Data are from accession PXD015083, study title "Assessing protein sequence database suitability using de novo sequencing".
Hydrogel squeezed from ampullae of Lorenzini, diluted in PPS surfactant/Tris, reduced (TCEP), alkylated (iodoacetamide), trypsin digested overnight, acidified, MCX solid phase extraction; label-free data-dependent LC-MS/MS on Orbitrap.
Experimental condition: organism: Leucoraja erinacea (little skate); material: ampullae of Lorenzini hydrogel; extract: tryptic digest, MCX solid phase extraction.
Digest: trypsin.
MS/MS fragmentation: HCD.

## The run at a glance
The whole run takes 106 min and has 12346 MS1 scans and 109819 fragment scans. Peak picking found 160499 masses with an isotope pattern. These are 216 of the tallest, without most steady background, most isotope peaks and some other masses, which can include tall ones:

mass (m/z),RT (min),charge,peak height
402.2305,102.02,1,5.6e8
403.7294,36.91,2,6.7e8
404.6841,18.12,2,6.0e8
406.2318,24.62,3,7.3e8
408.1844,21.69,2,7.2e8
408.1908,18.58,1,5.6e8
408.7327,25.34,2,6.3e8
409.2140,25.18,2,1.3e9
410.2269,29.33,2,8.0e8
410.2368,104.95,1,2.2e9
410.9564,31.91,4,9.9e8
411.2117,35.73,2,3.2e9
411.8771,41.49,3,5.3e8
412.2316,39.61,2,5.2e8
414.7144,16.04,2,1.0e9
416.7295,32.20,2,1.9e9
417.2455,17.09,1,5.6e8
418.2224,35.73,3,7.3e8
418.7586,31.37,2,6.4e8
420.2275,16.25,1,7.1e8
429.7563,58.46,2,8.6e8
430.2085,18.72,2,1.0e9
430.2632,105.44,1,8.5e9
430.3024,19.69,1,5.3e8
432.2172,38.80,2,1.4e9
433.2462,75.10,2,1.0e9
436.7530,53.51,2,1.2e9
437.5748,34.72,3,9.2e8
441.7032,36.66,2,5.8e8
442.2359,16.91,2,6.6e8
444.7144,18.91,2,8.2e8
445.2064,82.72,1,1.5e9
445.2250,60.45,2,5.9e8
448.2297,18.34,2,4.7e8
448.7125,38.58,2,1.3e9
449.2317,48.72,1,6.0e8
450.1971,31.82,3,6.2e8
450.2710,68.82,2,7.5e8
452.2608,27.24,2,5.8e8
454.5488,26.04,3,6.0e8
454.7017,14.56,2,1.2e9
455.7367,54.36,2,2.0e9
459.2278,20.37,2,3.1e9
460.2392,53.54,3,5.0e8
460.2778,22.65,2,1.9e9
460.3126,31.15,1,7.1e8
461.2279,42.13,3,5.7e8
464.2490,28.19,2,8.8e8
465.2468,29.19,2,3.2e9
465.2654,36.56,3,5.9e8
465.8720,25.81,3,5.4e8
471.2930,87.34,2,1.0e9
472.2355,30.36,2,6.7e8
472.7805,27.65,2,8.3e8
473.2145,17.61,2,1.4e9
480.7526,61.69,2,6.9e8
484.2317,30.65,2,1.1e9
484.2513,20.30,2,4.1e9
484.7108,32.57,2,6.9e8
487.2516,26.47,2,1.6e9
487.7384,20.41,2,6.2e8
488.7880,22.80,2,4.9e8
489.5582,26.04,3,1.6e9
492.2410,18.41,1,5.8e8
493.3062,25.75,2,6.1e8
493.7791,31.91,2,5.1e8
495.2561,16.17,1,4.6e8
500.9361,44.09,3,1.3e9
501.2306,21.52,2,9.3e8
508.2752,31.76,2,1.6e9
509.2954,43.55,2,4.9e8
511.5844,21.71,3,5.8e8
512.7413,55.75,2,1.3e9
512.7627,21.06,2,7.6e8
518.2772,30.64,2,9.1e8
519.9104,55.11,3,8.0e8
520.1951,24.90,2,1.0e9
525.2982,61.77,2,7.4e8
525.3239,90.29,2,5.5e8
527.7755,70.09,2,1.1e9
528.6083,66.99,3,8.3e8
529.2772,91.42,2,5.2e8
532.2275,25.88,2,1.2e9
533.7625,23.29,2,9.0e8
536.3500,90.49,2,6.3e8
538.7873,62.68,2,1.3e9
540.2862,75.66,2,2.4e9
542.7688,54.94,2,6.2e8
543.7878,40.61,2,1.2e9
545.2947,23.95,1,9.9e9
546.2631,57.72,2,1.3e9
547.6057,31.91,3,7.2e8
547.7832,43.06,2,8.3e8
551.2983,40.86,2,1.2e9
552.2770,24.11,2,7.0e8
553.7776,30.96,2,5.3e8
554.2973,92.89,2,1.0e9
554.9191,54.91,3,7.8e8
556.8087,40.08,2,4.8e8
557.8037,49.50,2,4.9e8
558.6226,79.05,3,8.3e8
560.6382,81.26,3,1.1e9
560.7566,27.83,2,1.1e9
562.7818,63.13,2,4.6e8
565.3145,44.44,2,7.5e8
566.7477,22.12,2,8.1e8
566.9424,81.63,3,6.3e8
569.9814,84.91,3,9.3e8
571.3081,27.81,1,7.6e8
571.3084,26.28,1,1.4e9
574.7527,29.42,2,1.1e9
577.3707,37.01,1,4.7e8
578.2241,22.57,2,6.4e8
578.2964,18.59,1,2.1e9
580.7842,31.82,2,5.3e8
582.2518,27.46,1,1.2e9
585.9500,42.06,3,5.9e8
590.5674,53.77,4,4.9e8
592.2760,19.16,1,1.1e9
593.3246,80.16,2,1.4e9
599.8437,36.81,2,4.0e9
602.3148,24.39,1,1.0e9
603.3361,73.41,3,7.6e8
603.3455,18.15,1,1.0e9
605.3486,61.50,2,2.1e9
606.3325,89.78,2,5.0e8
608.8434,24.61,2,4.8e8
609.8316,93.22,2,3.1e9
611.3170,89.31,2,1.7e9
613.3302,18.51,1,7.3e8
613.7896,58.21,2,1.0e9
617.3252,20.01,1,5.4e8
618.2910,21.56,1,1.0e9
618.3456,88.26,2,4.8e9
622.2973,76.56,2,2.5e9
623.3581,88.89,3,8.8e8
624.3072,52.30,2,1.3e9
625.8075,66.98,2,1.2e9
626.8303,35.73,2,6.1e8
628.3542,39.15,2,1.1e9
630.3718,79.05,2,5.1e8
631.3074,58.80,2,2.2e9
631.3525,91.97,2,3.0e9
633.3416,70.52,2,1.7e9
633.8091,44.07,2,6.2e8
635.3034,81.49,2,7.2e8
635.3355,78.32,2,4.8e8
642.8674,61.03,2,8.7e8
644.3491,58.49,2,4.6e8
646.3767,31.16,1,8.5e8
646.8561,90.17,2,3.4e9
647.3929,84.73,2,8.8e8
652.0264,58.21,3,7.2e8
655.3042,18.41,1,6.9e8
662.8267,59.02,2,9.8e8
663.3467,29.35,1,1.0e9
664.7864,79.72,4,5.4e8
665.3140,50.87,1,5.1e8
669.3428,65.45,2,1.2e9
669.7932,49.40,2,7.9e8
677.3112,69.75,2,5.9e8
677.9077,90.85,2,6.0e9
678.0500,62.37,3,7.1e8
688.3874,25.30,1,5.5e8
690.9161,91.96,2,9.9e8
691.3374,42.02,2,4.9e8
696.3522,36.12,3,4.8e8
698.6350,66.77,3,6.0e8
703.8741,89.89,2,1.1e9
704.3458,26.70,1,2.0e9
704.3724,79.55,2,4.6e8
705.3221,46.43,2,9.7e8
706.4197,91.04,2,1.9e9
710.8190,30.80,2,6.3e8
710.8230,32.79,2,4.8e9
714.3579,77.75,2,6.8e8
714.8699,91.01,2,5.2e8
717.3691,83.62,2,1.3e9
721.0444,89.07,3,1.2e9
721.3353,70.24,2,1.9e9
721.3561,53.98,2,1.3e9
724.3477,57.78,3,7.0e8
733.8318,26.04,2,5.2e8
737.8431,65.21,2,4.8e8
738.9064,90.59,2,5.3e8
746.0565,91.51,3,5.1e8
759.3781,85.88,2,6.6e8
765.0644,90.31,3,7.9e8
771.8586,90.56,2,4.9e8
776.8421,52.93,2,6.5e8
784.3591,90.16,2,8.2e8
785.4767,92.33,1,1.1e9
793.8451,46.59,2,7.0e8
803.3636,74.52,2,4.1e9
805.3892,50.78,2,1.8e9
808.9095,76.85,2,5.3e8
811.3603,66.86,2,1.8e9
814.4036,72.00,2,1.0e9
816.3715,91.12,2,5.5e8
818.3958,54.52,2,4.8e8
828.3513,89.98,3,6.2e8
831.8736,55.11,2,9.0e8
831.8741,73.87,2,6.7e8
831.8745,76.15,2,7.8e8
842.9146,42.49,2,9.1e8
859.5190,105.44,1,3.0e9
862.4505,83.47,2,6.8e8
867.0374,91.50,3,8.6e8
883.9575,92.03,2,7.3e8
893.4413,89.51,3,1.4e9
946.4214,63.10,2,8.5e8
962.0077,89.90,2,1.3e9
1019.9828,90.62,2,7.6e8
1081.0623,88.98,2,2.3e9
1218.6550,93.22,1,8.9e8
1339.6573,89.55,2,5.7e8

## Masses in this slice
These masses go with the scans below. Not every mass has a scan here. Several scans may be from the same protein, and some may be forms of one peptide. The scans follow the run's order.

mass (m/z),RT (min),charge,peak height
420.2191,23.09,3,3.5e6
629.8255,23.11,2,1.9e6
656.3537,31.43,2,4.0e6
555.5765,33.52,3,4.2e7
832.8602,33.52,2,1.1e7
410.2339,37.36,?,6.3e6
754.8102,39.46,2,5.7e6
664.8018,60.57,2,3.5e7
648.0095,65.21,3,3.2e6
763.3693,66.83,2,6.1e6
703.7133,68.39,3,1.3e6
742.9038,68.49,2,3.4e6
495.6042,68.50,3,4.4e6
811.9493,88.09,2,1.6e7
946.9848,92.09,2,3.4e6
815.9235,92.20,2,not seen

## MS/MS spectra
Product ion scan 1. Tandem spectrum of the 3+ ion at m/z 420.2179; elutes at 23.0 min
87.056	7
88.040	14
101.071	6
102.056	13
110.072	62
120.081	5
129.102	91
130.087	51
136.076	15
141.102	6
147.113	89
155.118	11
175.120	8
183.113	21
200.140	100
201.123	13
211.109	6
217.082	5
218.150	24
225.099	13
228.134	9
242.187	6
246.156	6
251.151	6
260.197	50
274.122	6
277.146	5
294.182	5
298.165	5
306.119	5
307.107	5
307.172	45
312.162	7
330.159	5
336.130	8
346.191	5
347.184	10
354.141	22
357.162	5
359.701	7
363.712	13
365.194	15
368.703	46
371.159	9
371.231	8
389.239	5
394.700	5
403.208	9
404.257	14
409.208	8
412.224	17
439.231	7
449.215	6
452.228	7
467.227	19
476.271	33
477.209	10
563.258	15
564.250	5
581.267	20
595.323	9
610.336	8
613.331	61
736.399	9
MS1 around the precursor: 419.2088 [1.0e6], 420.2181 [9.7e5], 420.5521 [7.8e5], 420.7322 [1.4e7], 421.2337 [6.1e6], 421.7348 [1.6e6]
Best candidate: KDLYEPTHGAK (confidence 0.35)
Peak labels:
147.113: y_1
218.150: y_2
412.224: y_4
610.336: y_6
129.102: y_1-H2O
130.087: y_1-NH3
200.140: y_2-H2O
201.123: y_2-NH3
88.040: imm. D
102.056: imm. E
110.072: imm. H
136.076: imm. Y

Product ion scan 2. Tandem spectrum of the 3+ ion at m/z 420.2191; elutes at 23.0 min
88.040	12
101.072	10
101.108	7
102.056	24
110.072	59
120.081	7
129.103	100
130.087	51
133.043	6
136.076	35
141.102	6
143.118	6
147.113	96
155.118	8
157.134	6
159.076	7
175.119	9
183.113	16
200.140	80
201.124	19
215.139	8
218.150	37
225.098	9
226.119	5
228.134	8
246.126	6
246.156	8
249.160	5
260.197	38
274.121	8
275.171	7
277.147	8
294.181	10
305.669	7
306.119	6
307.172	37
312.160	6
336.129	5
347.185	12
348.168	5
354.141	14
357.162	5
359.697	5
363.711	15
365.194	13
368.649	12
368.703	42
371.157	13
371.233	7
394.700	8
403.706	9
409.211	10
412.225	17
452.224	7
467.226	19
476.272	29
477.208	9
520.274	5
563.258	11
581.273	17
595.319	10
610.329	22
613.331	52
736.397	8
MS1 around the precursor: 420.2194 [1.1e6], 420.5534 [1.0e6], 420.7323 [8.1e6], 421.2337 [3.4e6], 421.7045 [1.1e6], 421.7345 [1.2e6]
Best candidate: KDLYEPTHGAK (confidence 0.99)
Peak labels:
147.113: y_1
218.150: y_2
275.171: y_3
412.225: y_4
610.329: y_6
305.669: y_6^2+
520.274: b_4
129.103: y_1-H2O
130.087: y_1-NH3
200.140: y_2-H2O
201.124: y_2-NH3
226.119: b_2-H2O
101.108: a_1
88.040: imm. D
102.056: imm. E
110.072: imm. H
136.076: imm. Y

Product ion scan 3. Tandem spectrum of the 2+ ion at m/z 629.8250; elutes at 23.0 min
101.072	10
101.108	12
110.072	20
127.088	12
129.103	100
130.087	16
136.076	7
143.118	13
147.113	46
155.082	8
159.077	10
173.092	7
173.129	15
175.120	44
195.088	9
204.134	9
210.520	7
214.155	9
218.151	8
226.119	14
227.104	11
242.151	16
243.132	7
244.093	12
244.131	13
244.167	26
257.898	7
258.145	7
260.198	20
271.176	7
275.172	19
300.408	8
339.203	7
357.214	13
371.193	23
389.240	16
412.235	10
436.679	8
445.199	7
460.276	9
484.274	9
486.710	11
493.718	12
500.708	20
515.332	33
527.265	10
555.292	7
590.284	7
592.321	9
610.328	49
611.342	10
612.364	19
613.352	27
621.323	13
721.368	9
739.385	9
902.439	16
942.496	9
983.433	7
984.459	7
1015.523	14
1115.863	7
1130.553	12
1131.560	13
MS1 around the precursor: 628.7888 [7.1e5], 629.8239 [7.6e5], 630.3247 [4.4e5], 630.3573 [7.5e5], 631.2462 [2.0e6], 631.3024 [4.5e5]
The same neutral mass as scan 2, at another charge and at about the same time. The peaks in common include that scan's y_1, y_2, y_3, y_4 and y_6.
Best candidate: KDLYEPTHGAK (confidence 0.99)
Peak labels:
147.113: y_1
218.151: y_2
275.172: y_3
412.235: y_4
610.328: y_6
739.385: y_7
902.439: y_8
1015.523: y_9
1130.553: y_10
244.131: b_2
357.214: b_3
129.103: y_1-H2O
130.087: y_1-NH3
258.145: y_3-NH3
592.321: y_6-H2O
721.368: y_7-H2O
226.119: b_2-H2O
227.104: b_2-NH3
339.203: b_3-H2O
101.108: a_1
621.323: precursor-NH3^2+
110.072: imm. H
136.076: imm. Y
1131.560: y_10 isotope

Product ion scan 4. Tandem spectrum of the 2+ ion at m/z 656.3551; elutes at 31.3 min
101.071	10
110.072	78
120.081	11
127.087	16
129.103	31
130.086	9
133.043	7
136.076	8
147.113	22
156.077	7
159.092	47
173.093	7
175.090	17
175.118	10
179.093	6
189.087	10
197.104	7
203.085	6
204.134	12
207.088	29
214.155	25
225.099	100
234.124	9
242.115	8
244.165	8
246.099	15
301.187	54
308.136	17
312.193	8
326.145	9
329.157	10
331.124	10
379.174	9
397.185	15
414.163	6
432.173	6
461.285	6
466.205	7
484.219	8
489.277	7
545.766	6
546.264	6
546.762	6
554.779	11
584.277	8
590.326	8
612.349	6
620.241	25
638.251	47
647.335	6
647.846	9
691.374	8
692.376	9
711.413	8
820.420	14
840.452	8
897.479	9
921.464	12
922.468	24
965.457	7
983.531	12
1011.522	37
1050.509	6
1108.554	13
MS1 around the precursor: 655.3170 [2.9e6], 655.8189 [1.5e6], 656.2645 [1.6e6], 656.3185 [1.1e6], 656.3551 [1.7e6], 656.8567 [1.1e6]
Best candidate: RGDIIGVQ(deam)GNPGK (confidence 0.95)
Peak labels:
147.113: y_1
204.134: y_2
301.187: y_3
329.157: b_3
612.349: b_6
711.413: b_7
840.452: b_8
897.479: b_9
1011.522: b_10
129.103: y_1-H2O
130.086: y_1-NH3
197.104: b_2-NH3
983.531: a_10
647.846: precursor-NH3^2+
326.145: internal GNPG

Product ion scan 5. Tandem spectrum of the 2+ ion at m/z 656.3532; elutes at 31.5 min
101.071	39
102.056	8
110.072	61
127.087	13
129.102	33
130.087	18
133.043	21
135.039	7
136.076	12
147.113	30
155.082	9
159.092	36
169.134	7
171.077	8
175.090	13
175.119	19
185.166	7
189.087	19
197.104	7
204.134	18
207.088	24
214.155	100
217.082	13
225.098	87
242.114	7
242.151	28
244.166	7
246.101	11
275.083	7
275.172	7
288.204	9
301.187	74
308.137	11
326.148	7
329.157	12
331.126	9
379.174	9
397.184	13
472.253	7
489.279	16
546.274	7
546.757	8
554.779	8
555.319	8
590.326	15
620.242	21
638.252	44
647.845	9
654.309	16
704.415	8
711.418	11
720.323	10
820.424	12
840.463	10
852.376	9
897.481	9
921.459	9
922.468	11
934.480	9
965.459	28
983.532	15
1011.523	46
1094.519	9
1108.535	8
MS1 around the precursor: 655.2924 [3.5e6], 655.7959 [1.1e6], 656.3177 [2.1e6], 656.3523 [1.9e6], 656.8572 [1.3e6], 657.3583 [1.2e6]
The same precursor as scan 4 and at about the same time. Shared peaks include that scan's b_3, b_7, b_8, b_9, b_10, y_1, y_2 and y_3.
Best candidate: RGDIIGVQ(deam)GNPGK (confidence 0.99)
Peak labels:
147.113: y_1
204.134: y_2
301.187: y_3
472.253: y_5
329.157: b_3
555.319: b_5
711.418: b_7
840.463: b_8
897.481: b_9
1011.523: b_10
129.102: y_1-H2O
130.087: y_1-NH3
197.104: b_2-NH3
546.274: b_11-NH3^2+
983.532: a_10
647.845: precursor-NH3^2+
326.148: internal GNPG

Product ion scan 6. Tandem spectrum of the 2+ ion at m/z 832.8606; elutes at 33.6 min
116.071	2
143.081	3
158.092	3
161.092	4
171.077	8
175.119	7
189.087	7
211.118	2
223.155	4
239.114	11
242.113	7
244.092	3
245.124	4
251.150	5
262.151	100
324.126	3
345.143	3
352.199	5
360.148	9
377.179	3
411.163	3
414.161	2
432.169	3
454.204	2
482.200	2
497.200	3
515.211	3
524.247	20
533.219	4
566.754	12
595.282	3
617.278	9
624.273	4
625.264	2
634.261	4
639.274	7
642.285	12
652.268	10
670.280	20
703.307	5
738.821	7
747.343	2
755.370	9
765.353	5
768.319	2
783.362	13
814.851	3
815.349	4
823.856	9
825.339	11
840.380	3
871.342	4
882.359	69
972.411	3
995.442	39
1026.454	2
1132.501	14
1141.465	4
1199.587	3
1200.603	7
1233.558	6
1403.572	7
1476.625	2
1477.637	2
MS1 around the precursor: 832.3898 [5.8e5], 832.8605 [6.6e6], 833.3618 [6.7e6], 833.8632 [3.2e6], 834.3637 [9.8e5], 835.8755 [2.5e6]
Best candidate: STAGDTHLGGEDFDSR (confidence 0.99)
Peak labels:
175.119: y_1
262.151: y_2
377.179: y_3
524.247: y_4
639.274: y_5
768.319: y_6
825.339: y_7
882.359: y_8
995.442: y_9
1132.501: y_10
566.754: y_10^2+
1233.558: y_11
617.278: y_11^2+
703.307: y_13^2+
1476.625: y_14
738.821: y_14^2+
189.087: b_2
432.169: b_5
533.219: b_6
670.280: b_7
783.362: b_8
840.380: b_9
1026.454: b_11
1141.465: b_12
1403.572: b_14
158.092: y_1-NH3
245.124: y_2-NH3
360.148: y_3-NH3
171.077: b_2-H2O
242.113: b_3-H2O
414.161: b_5-H2O
515.211: b_6-H2O
652.268: b_7-H2O
765.353: b_8-H2O
161.092: a_2
642.285: a_7
755.370: a_8
823.856: precursor-H2O^2+
211.118: internal TH-CO
223.155: internal HL-CO
239.114: internal TH
244.092: internal AGD
251.150: internal HL
345.143: internal TAGD
352.199: internal THL
411.163: internal GDTH
1477.637: y_14 isotope

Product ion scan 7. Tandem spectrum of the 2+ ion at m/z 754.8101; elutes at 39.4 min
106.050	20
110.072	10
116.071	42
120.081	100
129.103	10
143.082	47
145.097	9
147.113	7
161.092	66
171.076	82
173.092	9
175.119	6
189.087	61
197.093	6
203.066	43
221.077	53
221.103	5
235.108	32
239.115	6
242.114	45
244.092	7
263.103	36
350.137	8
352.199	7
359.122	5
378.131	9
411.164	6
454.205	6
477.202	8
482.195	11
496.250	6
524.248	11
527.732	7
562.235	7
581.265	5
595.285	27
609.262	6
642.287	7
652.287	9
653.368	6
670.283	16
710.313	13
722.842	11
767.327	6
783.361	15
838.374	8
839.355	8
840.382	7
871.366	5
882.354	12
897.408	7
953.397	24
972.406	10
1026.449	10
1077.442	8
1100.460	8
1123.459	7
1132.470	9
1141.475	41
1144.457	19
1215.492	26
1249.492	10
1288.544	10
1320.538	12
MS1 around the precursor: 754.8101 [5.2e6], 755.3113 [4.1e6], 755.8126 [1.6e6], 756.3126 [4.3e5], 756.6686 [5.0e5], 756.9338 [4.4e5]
Compared with scan 6, this peptide measures about 156.10 Da lighter. Recurring here: that scan's b_2, b_7, b_8, b_9, b_11 and b_12. Shifted by that mass: that scan's y_2 to 106.050 (y_1 here), y_3 to 221.077 (y_2 here), y_9 to 839.355 (y_8 here), y_11 to 1077.442 (y_10 here), y_14 to 1320.538 (y_13 here).
Best candidate: STAGDTHLGGEDFDS (confidence 0.99)
Peak labels:
106.050: y_1
221.077: y_2
839.355: y_8
1077.442: y_10
1249.492: y_12
1320.538: y_13
189.087: b_2
670.283: b_7
783.361: b_8
840.382: b_9
897.408: b_10
1026.449: b_11
1141.475: b_12
1288.544: b_13
203.066: y_2-H2O
350.137: y_3-H2O
171.076: b_2-H2O
242.114: b_3-H2O
1123.459: b_12-H2O
562.235: b_12-H2O^2+
161.092: a_2
642.287: a_7
145.097: internal TA-CO
173.092: internal TA
221.103: internal TH-H2O
235.108: internal DF-CO
239.115: internal TH
244.092: internal AGD
263.103: internal DF
352.199: internal THL
359.122: internal GGED
378.131: internal DFD
411.164: internal GDTH
110.072: imm. H
120.081: imm. F

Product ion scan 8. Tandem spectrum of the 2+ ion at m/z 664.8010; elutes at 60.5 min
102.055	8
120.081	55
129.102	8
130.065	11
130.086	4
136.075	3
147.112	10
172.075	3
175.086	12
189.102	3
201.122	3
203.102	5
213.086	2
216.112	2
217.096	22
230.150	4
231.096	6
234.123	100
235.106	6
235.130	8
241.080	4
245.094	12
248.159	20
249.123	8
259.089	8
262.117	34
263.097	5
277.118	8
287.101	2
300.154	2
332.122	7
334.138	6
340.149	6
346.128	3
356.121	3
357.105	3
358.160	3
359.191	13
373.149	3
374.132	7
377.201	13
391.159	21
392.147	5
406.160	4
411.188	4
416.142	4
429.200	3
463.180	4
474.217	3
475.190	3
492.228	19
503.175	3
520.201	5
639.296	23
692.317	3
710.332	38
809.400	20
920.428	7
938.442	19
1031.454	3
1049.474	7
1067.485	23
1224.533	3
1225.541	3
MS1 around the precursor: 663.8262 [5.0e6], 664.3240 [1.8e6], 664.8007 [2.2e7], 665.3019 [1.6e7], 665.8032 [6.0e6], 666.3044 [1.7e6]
Best candidate: NFEQ(deam)VAFDETK (confidence 0.99)
Peak labels:
147.112: y_1
248.159: y_2
377.201: y_3
492.228: y_4
639.296: y_5
710.332: y_6
809.400: y_7
938.442: y_8
1067.485: y_9
262.117: b_2
391.159: b_3
520.201: b_4
129.102: y_1-H2O
130.086: y_1-NH3
230.150: y_2-H2O
359.191: y_3-H2O
474.217: y_4-H2O
692.317: y_6-H2O
920.428: y_8-H2O
1049.474: y_9-H2O
245.094: b_2-NH3
373.149: b_3-H2O
374.132: b_3-NH3
503.175: b_4-NH3
234.123: a_2
203.102: internal ET-CO
213.086: internal ET-H2O
231.096: internal ET
241.080: internal EQ(deam)-H2O
249.123: internal FE-CO
259.089: internal EQ(deam)
277.118: internal FE
300.154: internal Q(deam)VA
334.138: internal AFD
340.149: internal EQ(deam)V-H2O
358.160: internal EQ(deam)V
406.160: internal FEQ(deam)
463.180: internal AFDE
102.055: imm. E
120.081: imm. F

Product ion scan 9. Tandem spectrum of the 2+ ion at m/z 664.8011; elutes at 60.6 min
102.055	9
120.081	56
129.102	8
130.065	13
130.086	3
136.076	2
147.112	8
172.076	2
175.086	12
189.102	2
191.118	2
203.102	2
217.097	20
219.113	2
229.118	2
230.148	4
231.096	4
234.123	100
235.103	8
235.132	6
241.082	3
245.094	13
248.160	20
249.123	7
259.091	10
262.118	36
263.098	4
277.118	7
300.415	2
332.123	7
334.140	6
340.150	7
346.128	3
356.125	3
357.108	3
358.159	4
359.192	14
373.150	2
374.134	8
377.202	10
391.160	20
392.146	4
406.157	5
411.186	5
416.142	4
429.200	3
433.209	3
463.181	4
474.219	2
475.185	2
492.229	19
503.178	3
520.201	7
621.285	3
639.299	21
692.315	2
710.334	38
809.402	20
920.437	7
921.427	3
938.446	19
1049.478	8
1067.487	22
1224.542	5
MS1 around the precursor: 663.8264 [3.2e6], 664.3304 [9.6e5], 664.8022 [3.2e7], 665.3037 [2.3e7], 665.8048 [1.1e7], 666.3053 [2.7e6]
The same precursor as scan 8 and at about the same time. Recurring here: scan 8's y_2, y_3, y_4, y_5, y_6, y_7, y_8 and y_9.
Best candidate: NFEQ(deam)VAFDETK (confidence 0.99)
Peak labels:
147.112: y_1
248.160: y_2
377.202: y_3
492.229: y_4
639.299: y_5
710.334: y_6
809.402: y_7
938.446: y_8
1067.487: y_9
262.118: b_2
391.160: b_3
520.201: b_4
129.102: y_1-H2O
130.086: y_1-NH3
230.148: y_2-H2O
359.192: y_3-H2O
474.219: y_4-H2O
621.285: y_5-H2O
920.437: y_8-H2O
1049.478: y_9-H2O
245.094: b_2-NH3
373.150: b_3-H2O
374.134: b_3-NH3
503.178: b_4-NH3
234.123: a_2
191.118: internal AF-CO
203.102: internal ET-CO
219.113: internal AF
229.118: internal Q(deam)V
231.096: internal ET
241.082: internal EQ(deam)-H2O
249.123: internal FE-CO
259.091: internal EQ(deam)
277.118: internal FE
334.140: internal AFD
340.150: internal EQ(deam)V-H2O
358.159: internal EQ(deam)V
392.146: internal FDE
406.157: internal FEQ(deam)
429.200: internal EQ(deam)VA
433.209: internal VAFD
463.181: internal AFDE
102.055: imm. E
120.081: imm. F

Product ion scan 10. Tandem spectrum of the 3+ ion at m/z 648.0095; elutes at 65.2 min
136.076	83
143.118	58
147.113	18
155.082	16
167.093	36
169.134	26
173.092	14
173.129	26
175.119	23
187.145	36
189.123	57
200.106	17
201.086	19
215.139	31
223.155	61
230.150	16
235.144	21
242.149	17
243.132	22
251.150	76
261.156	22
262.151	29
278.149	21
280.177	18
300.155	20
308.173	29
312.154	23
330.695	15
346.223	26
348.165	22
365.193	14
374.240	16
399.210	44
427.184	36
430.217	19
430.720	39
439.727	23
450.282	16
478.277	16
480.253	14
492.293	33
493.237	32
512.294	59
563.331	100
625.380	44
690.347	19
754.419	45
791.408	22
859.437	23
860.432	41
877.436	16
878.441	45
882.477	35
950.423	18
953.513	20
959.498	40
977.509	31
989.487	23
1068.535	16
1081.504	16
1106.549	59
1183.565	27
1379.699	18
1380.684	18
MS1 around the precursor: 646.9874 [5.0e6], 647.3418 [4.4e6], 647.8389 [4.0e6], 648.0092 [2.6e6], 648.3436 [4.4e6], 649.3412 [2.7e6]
Best candidate: HLLQAPVDDAQEILHSR (confidence 0.99)
Peak labels:
175.119: y_1
262.151: y_2
399.210: y_3
200.106: y_3^2+
512.294: y_4
625.380: y_5
754.419: y_6
882.477: y_7
953.513: y_8
1068.535: y_9
1183.565: y_10
1379.699: y_12
690.347: y_12^2+
251.150: b_2
492.293: b_4
563.331: b_5
330.695: b_6^2+
346.223: b_3-H2O
223.155: a_2
312.154: internal PVD
427.184: internal PVDD

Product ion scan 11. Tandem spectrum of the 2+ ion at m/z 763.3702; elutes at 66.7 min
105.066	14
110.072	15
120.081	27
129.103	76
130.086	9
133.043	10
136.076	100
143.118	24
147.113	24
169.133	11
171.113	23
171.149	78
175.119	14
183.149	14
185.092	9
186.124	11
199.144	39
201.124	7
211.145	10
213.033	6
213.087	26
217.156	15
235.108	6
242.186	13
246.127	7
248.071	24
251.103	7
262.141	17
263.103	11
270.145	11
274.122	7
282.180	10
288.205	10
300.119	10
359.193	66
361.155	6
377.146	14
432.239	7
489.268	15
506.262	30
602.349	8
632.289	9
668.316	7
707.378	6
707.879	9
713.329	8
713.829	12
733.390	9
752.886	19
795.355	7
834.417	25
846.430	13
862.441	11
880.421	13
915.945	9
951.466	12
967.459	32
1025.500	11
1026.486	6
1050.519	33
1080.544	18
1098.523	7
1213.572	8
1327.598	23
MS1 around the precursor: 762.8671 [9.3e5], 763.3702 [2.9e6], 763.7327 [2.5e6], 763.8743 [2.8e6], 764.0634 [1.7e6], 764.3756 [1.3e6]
Best candidate: VVSC(cam)LSTC(cam)IFPDK (confidence 0.99)
Peak labels:
147.113: y_1
262.141: y_2
359.193: y_3
506.262: y_4
880.421: y_7
967.459: y_8
1080.544: y_9
1327.598: y_11
199.144: b_2
129.103: y_1-H2O
130.086: y_1-NH3
171.149: a_2
361.155: internal SC(cam)L
120.081: imm. F
133.043: imm. C(cam)
Apparently also in the isolation window: VPDSTYEMIGGLDK [z=2] - y_5 489.268, y_6 602.349, y_7 733.390, y_8 862.441, y_9 1025.500, y_11 1213.572

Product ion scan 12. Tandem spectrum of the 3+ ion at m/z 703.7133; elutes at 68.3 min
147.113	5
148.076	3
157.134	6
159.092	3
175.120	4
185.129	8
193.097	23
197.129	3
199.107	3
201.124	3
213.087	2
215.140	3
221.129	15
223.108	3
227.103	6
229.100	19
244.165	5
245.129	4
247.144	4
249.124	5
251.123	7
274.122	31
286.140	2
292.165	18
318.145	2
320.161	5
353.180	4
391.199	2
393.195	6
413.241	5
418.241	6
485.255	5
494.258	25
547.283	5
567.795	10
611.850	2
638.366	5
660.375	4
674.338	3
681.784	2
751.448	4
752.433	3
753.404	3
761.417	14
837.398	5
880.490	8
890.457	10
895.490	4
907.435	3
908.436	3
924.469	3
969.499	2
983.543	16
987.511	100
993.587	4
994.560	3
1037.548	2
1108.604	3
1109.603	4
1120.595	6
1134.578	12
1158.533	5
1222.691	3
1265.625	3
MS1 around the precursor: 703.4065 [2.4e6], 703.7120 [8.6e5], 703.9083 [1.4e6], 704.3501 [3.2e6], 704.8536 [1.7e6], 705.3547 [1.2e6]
Best candidate: (cam)-YVATLGVEVHPLVFHTNR (confidence 0.40)
Peak labels:
175.120: y_1
674.338: y_5
983.543: y_8
1120.595: y_9
895.490: y_16^2+
320.161: b_2
391.199: b_3
761.417: b_7
890.457: b_8
193.097: a_1
292.165: a_2
286.140: internal GVE
485.255: internal VFHT

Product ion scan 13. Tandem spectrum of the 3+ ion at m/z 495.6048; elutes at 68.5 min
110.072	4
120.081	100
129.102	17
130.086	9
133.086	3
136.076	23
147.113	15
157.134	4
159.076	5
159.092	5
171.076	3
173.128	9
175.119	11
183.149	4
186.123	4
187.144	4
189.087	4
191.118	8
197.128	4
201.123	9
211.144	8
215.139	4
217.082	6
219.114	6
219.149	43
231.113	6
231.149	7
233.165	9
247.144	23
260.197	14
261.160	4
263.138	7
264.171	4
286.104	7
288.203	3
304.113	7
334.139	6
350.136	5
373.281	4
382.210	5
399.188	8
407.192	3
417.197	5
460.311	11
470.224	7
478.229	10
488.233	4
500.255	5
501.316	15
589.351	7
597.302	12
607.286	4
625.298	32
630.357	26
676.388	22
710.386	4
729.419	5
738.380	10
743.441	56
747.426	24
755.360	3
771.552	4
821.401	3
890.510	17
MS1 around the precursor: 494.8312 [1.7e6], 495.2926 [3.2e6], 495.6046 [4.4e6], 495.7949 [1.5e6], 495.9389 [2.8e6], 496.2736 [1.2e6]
Best candidate: KYDAFLASESLIK (confidence 0.99)
Peak labels:
147.113: y_1
260.197: y_2
373.281: y_3
187.144: y_3^2+
460.311: y_4
589.351: y_5
676.388: y_6
747.426: y_7
407.192: b_3
478.229: b_4
625.298: b_5
738.380: b_6
129.102: y_1-H2O
130.086: y_1-NH3
729.419: y_7-H2O
607.286: b_5-H2O
264.171: a_2
597.302: a_5
710.386: a_6
159.076: internal AS
173.128: internal SL-CO
189.087: internal SE-CO
191.118: internal AF-CO
201.123: internal SL
217.082: internal SE
219.114: internal AF
233.165: internal FL-CO
261.160: internal FL
286.104: internal SES-H2O
304.113: internal SES
334.139: internal DAF
350.136: internal YDA
417.197: internal SESL
120.081: imm. F
136.076: imm. Y

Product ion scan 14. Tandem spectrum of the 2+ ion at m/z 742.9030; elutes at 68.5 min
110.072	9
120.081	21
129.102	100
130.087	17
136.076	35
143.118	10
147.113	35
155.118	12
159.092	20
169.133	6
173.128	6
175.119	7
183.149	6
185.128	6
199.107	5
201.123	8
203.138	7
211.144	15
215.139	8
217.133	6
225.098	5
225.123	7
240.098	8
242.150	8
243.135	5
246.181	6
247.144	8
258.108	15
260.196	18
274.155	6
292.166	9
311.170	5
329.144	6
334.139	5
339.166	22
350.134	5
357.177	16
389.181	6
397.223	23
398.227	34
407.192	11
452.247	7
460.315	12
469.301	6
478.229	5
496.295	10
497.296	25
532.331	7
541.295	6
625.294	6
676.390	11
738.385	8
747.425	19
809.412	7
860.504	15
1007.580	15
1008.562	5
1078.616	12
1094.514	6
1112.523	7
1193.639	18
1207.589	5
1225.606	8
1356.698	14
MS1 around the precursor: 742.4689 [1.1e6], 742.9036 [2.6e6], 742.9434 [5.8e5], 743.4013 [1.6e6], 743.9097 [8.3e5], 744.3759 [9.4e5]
Same neutral mass as scan 13, in a different charge state and at about the same time. Recurring here: scan 13's b_4, b_5, b_6, y_1, y_2, y_4, y_6 and y_7.
Best candidate: KYDAFLASESLIK (confidence 0.99)
Peak labels:
147.113: y_1
260.196: y_2
460.315: y_4
676.390: y_6
747.425: y_7
860.504: y_8
1007.580: y_9
1078.616: y_10
1193.639: y_11
1356.698: y_12
292.166: b_2
407.192: b_3
478.229: b_4
625.294: b_5
738.385: b_6
809.412: b_7
1112.523: b_10
1225.606: b_11
129.102: y_1-H2O
130.087: y_1-NH3
274.155: b_2-H2O
389.181: b_3-H2O
1094.514: b_10-H2O
1207.589: b_11-H2O
173.128: internal SL-CO
185.128: internal LA
201.123: internal SL
334.139: internal DAF
350.134: internal YDA
120.081: imm. F
136.076: imm. Y

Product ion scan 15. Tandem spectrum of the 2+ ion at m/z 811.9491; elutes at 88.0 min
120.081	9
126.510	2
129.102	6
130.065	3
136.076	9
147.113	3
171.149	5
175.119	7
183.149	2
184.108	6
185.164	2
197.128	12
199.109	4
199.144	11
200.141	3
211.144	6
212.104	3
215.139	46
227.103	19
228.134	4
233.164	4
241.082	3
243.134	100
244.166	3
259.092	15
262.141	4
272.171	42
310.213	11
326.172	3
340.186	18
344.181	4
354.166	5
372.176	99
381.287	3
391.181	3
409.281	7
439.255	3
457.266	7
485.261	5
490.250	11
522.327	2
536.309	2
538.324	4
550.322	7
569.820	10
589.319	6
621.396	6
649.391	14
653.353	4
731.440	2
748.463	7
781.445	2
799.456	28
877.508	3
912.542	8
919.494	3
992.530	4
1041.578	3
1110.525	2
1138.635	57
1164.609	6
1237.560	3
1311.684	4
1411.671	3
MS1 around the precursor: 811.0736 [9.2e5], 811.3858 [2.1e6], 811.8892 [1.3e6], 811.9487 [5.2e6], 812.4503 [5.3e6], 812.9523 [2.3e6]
Best candidate: unassigned

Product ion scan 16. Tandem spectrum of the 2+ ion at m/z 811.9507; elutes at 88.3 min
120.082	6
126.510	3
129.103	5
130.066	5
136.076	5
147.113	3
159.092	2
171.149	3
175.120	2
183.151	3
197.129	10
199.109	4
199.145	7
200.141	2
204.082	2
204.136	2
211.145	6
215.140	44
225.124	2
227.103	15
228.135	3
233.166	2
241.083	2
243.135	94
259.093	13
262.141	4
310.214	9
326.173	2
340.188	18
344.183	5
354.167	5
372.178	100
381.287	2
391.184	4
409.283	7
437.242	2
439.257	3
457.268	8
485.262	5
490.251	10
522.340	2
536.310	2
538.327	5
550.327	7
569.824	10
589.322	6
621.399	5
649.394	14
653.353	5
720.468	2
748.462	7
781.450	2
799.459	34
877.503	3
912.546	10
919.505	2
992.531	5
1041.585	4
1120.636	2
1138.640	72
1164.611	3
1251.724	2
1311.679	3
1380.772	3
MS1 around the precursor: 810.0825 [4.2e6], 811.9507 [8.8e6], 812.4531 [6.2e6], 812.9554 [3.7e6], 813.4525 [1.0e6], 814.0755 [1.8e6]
Best candidate: unassigned

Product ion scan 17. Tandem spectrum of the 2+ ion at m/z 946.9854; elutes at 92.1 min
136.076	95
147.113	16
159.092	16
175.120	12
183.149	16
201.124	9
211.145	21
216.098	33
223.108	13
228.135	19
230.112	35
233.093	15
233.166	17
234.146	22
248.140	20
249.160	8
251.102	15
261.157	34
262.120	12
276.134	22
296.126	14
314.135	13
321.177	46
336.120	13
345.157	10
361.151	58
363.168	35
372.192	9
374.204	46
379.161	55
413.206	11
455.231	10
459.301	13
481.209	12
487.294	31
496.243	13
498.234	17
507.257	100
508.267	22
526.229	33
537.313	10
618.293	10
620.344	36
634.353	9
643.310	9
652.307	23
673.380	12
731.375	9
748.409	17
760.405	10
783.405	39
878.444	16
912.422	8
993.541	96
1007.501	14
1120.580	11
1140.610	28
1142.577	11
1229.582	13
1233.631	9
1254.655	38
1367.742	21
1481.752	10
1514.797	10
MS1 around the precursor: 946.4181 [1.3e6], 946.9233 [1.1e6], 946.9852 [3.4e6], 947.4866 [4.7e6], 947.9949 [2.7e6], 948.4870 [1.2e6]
Best candidate: YSQFINFPIYIWSSK (confidence 0.99)
Peak labels:
147.113: y_1
234.146: y_2
321.177: y_3
507.257: y_4
620.344: y_5
783.405: y_6
993.541: y_8
1140.610: y_9
1254.655: y_10
1367.742: y_11
1514.797: y_12
251.102: b_2
379.161: b_3
526.229: b_4
233.093: b_2-H2O
361.151: b_3-H2O
223.108: a_2
498.234: a_4
183.149: internal PI-CO
211.145: internal PI
216.098: internal SQ
228.135: internal IN
248.140: internal QF-CO
262.120: internal NF
276.134: internal QF
345.157: internal SQF-H2O
363.168: internal SQF
487.294: internal PIYI
760.405: internal PIYIWS
136.076: imm. Y
159.092: imm. W

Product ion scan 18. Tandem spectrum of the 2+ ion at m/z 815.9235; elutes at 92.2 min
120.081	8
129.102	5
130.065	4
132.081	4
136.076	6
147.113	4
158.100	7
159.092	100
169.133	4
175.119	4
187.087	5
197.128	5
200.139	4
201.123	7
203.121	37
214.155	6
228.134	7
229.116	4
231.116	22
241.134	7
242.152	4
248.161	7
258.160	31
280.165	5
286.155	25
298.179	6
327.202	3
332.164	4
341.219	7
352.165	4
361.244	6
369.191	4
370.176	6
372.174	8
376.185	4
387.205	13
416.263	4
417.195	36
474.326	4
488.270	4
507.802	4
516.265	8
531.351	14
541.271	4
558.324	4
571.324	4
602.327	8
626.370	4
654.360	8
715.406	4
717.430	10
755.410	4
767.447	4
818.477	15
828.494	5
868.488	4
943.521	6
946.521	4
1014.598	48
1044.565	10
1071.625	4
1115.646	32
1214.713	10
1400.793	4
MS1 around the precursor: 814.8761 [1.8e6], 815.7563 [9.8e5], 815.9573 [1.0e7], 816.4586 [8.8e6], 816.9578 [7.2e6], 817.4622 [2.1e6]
Best candidate: IDMNLTDLLGELQR (confidence 0.85)
Peak labels:
175.119: y_1
416.263: y_3
602.327: y_5
715.406: y_6
828.494: y_7
943.521: y_8
1044.565: y_9
229.116: b_2
286.155: y_2-NH3
201.123: a_2
332.164: a_3

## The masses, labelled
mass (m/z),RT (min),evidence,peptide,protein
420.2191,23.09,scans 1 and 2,KDLYEPTHGAK,PAPSS1
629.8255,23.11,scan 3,KDLYEPTHGAK,PAPSS1
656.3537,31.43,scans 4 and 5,RGDIIGVQ(deam)GNPGK,KARS1
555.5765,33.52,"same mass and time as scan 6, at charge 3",STAGDTHLGGEDFDSR,hsp-70
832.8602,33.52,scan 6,STAGDTHLGGEDFDSR,hsp-70
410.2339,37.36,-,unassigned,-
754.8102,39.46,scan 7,STAGDTHLGGEDFDS,hsp-70
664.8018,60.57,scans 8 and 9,NFEQ(deam)VAFDETK,PDIA2
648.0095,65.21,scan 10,HLLQAPVDDAQEILHSR,SEC23A
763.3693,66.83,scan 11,VVSC(cam)LSTC(cam)IFPDK,GFUS
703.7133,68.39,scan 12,(cam)-YVATLGVEVHPLVFHTNR (only a guess),"ran-1 (or a close relative), if the peptide is right"
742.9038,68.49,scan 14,KYDAFLASESLIK,RPL10A
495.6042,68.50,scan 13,KYDAFLASESLIK,RPL10A
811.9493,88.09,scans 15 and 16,unassigned,-
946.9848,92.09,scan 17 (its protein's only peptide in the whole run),YSQFINFPIYIWSSK,Heat shock protein 83 (A0A1S4EDP9) (rests on one peptide)
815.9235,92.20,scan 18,IDMNLTDLLGELQR,SEC23A (or a close relative)

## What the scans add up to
- Scans 6 and 7: 2 peptides of Heat shock protein 70 (hsp-70, O45246, Caenorhabditis elegans). These scans cover residues 222-237 of its 643 residues.
- Scans 10 and 18: 2 peptides of Protein transport protein Sec23A (SEC23A, Q15436, Homo sapiens). These scans cover residues 236-249 and 683-699 of its 765 residues. 1 of the peptides could also come from a close relative.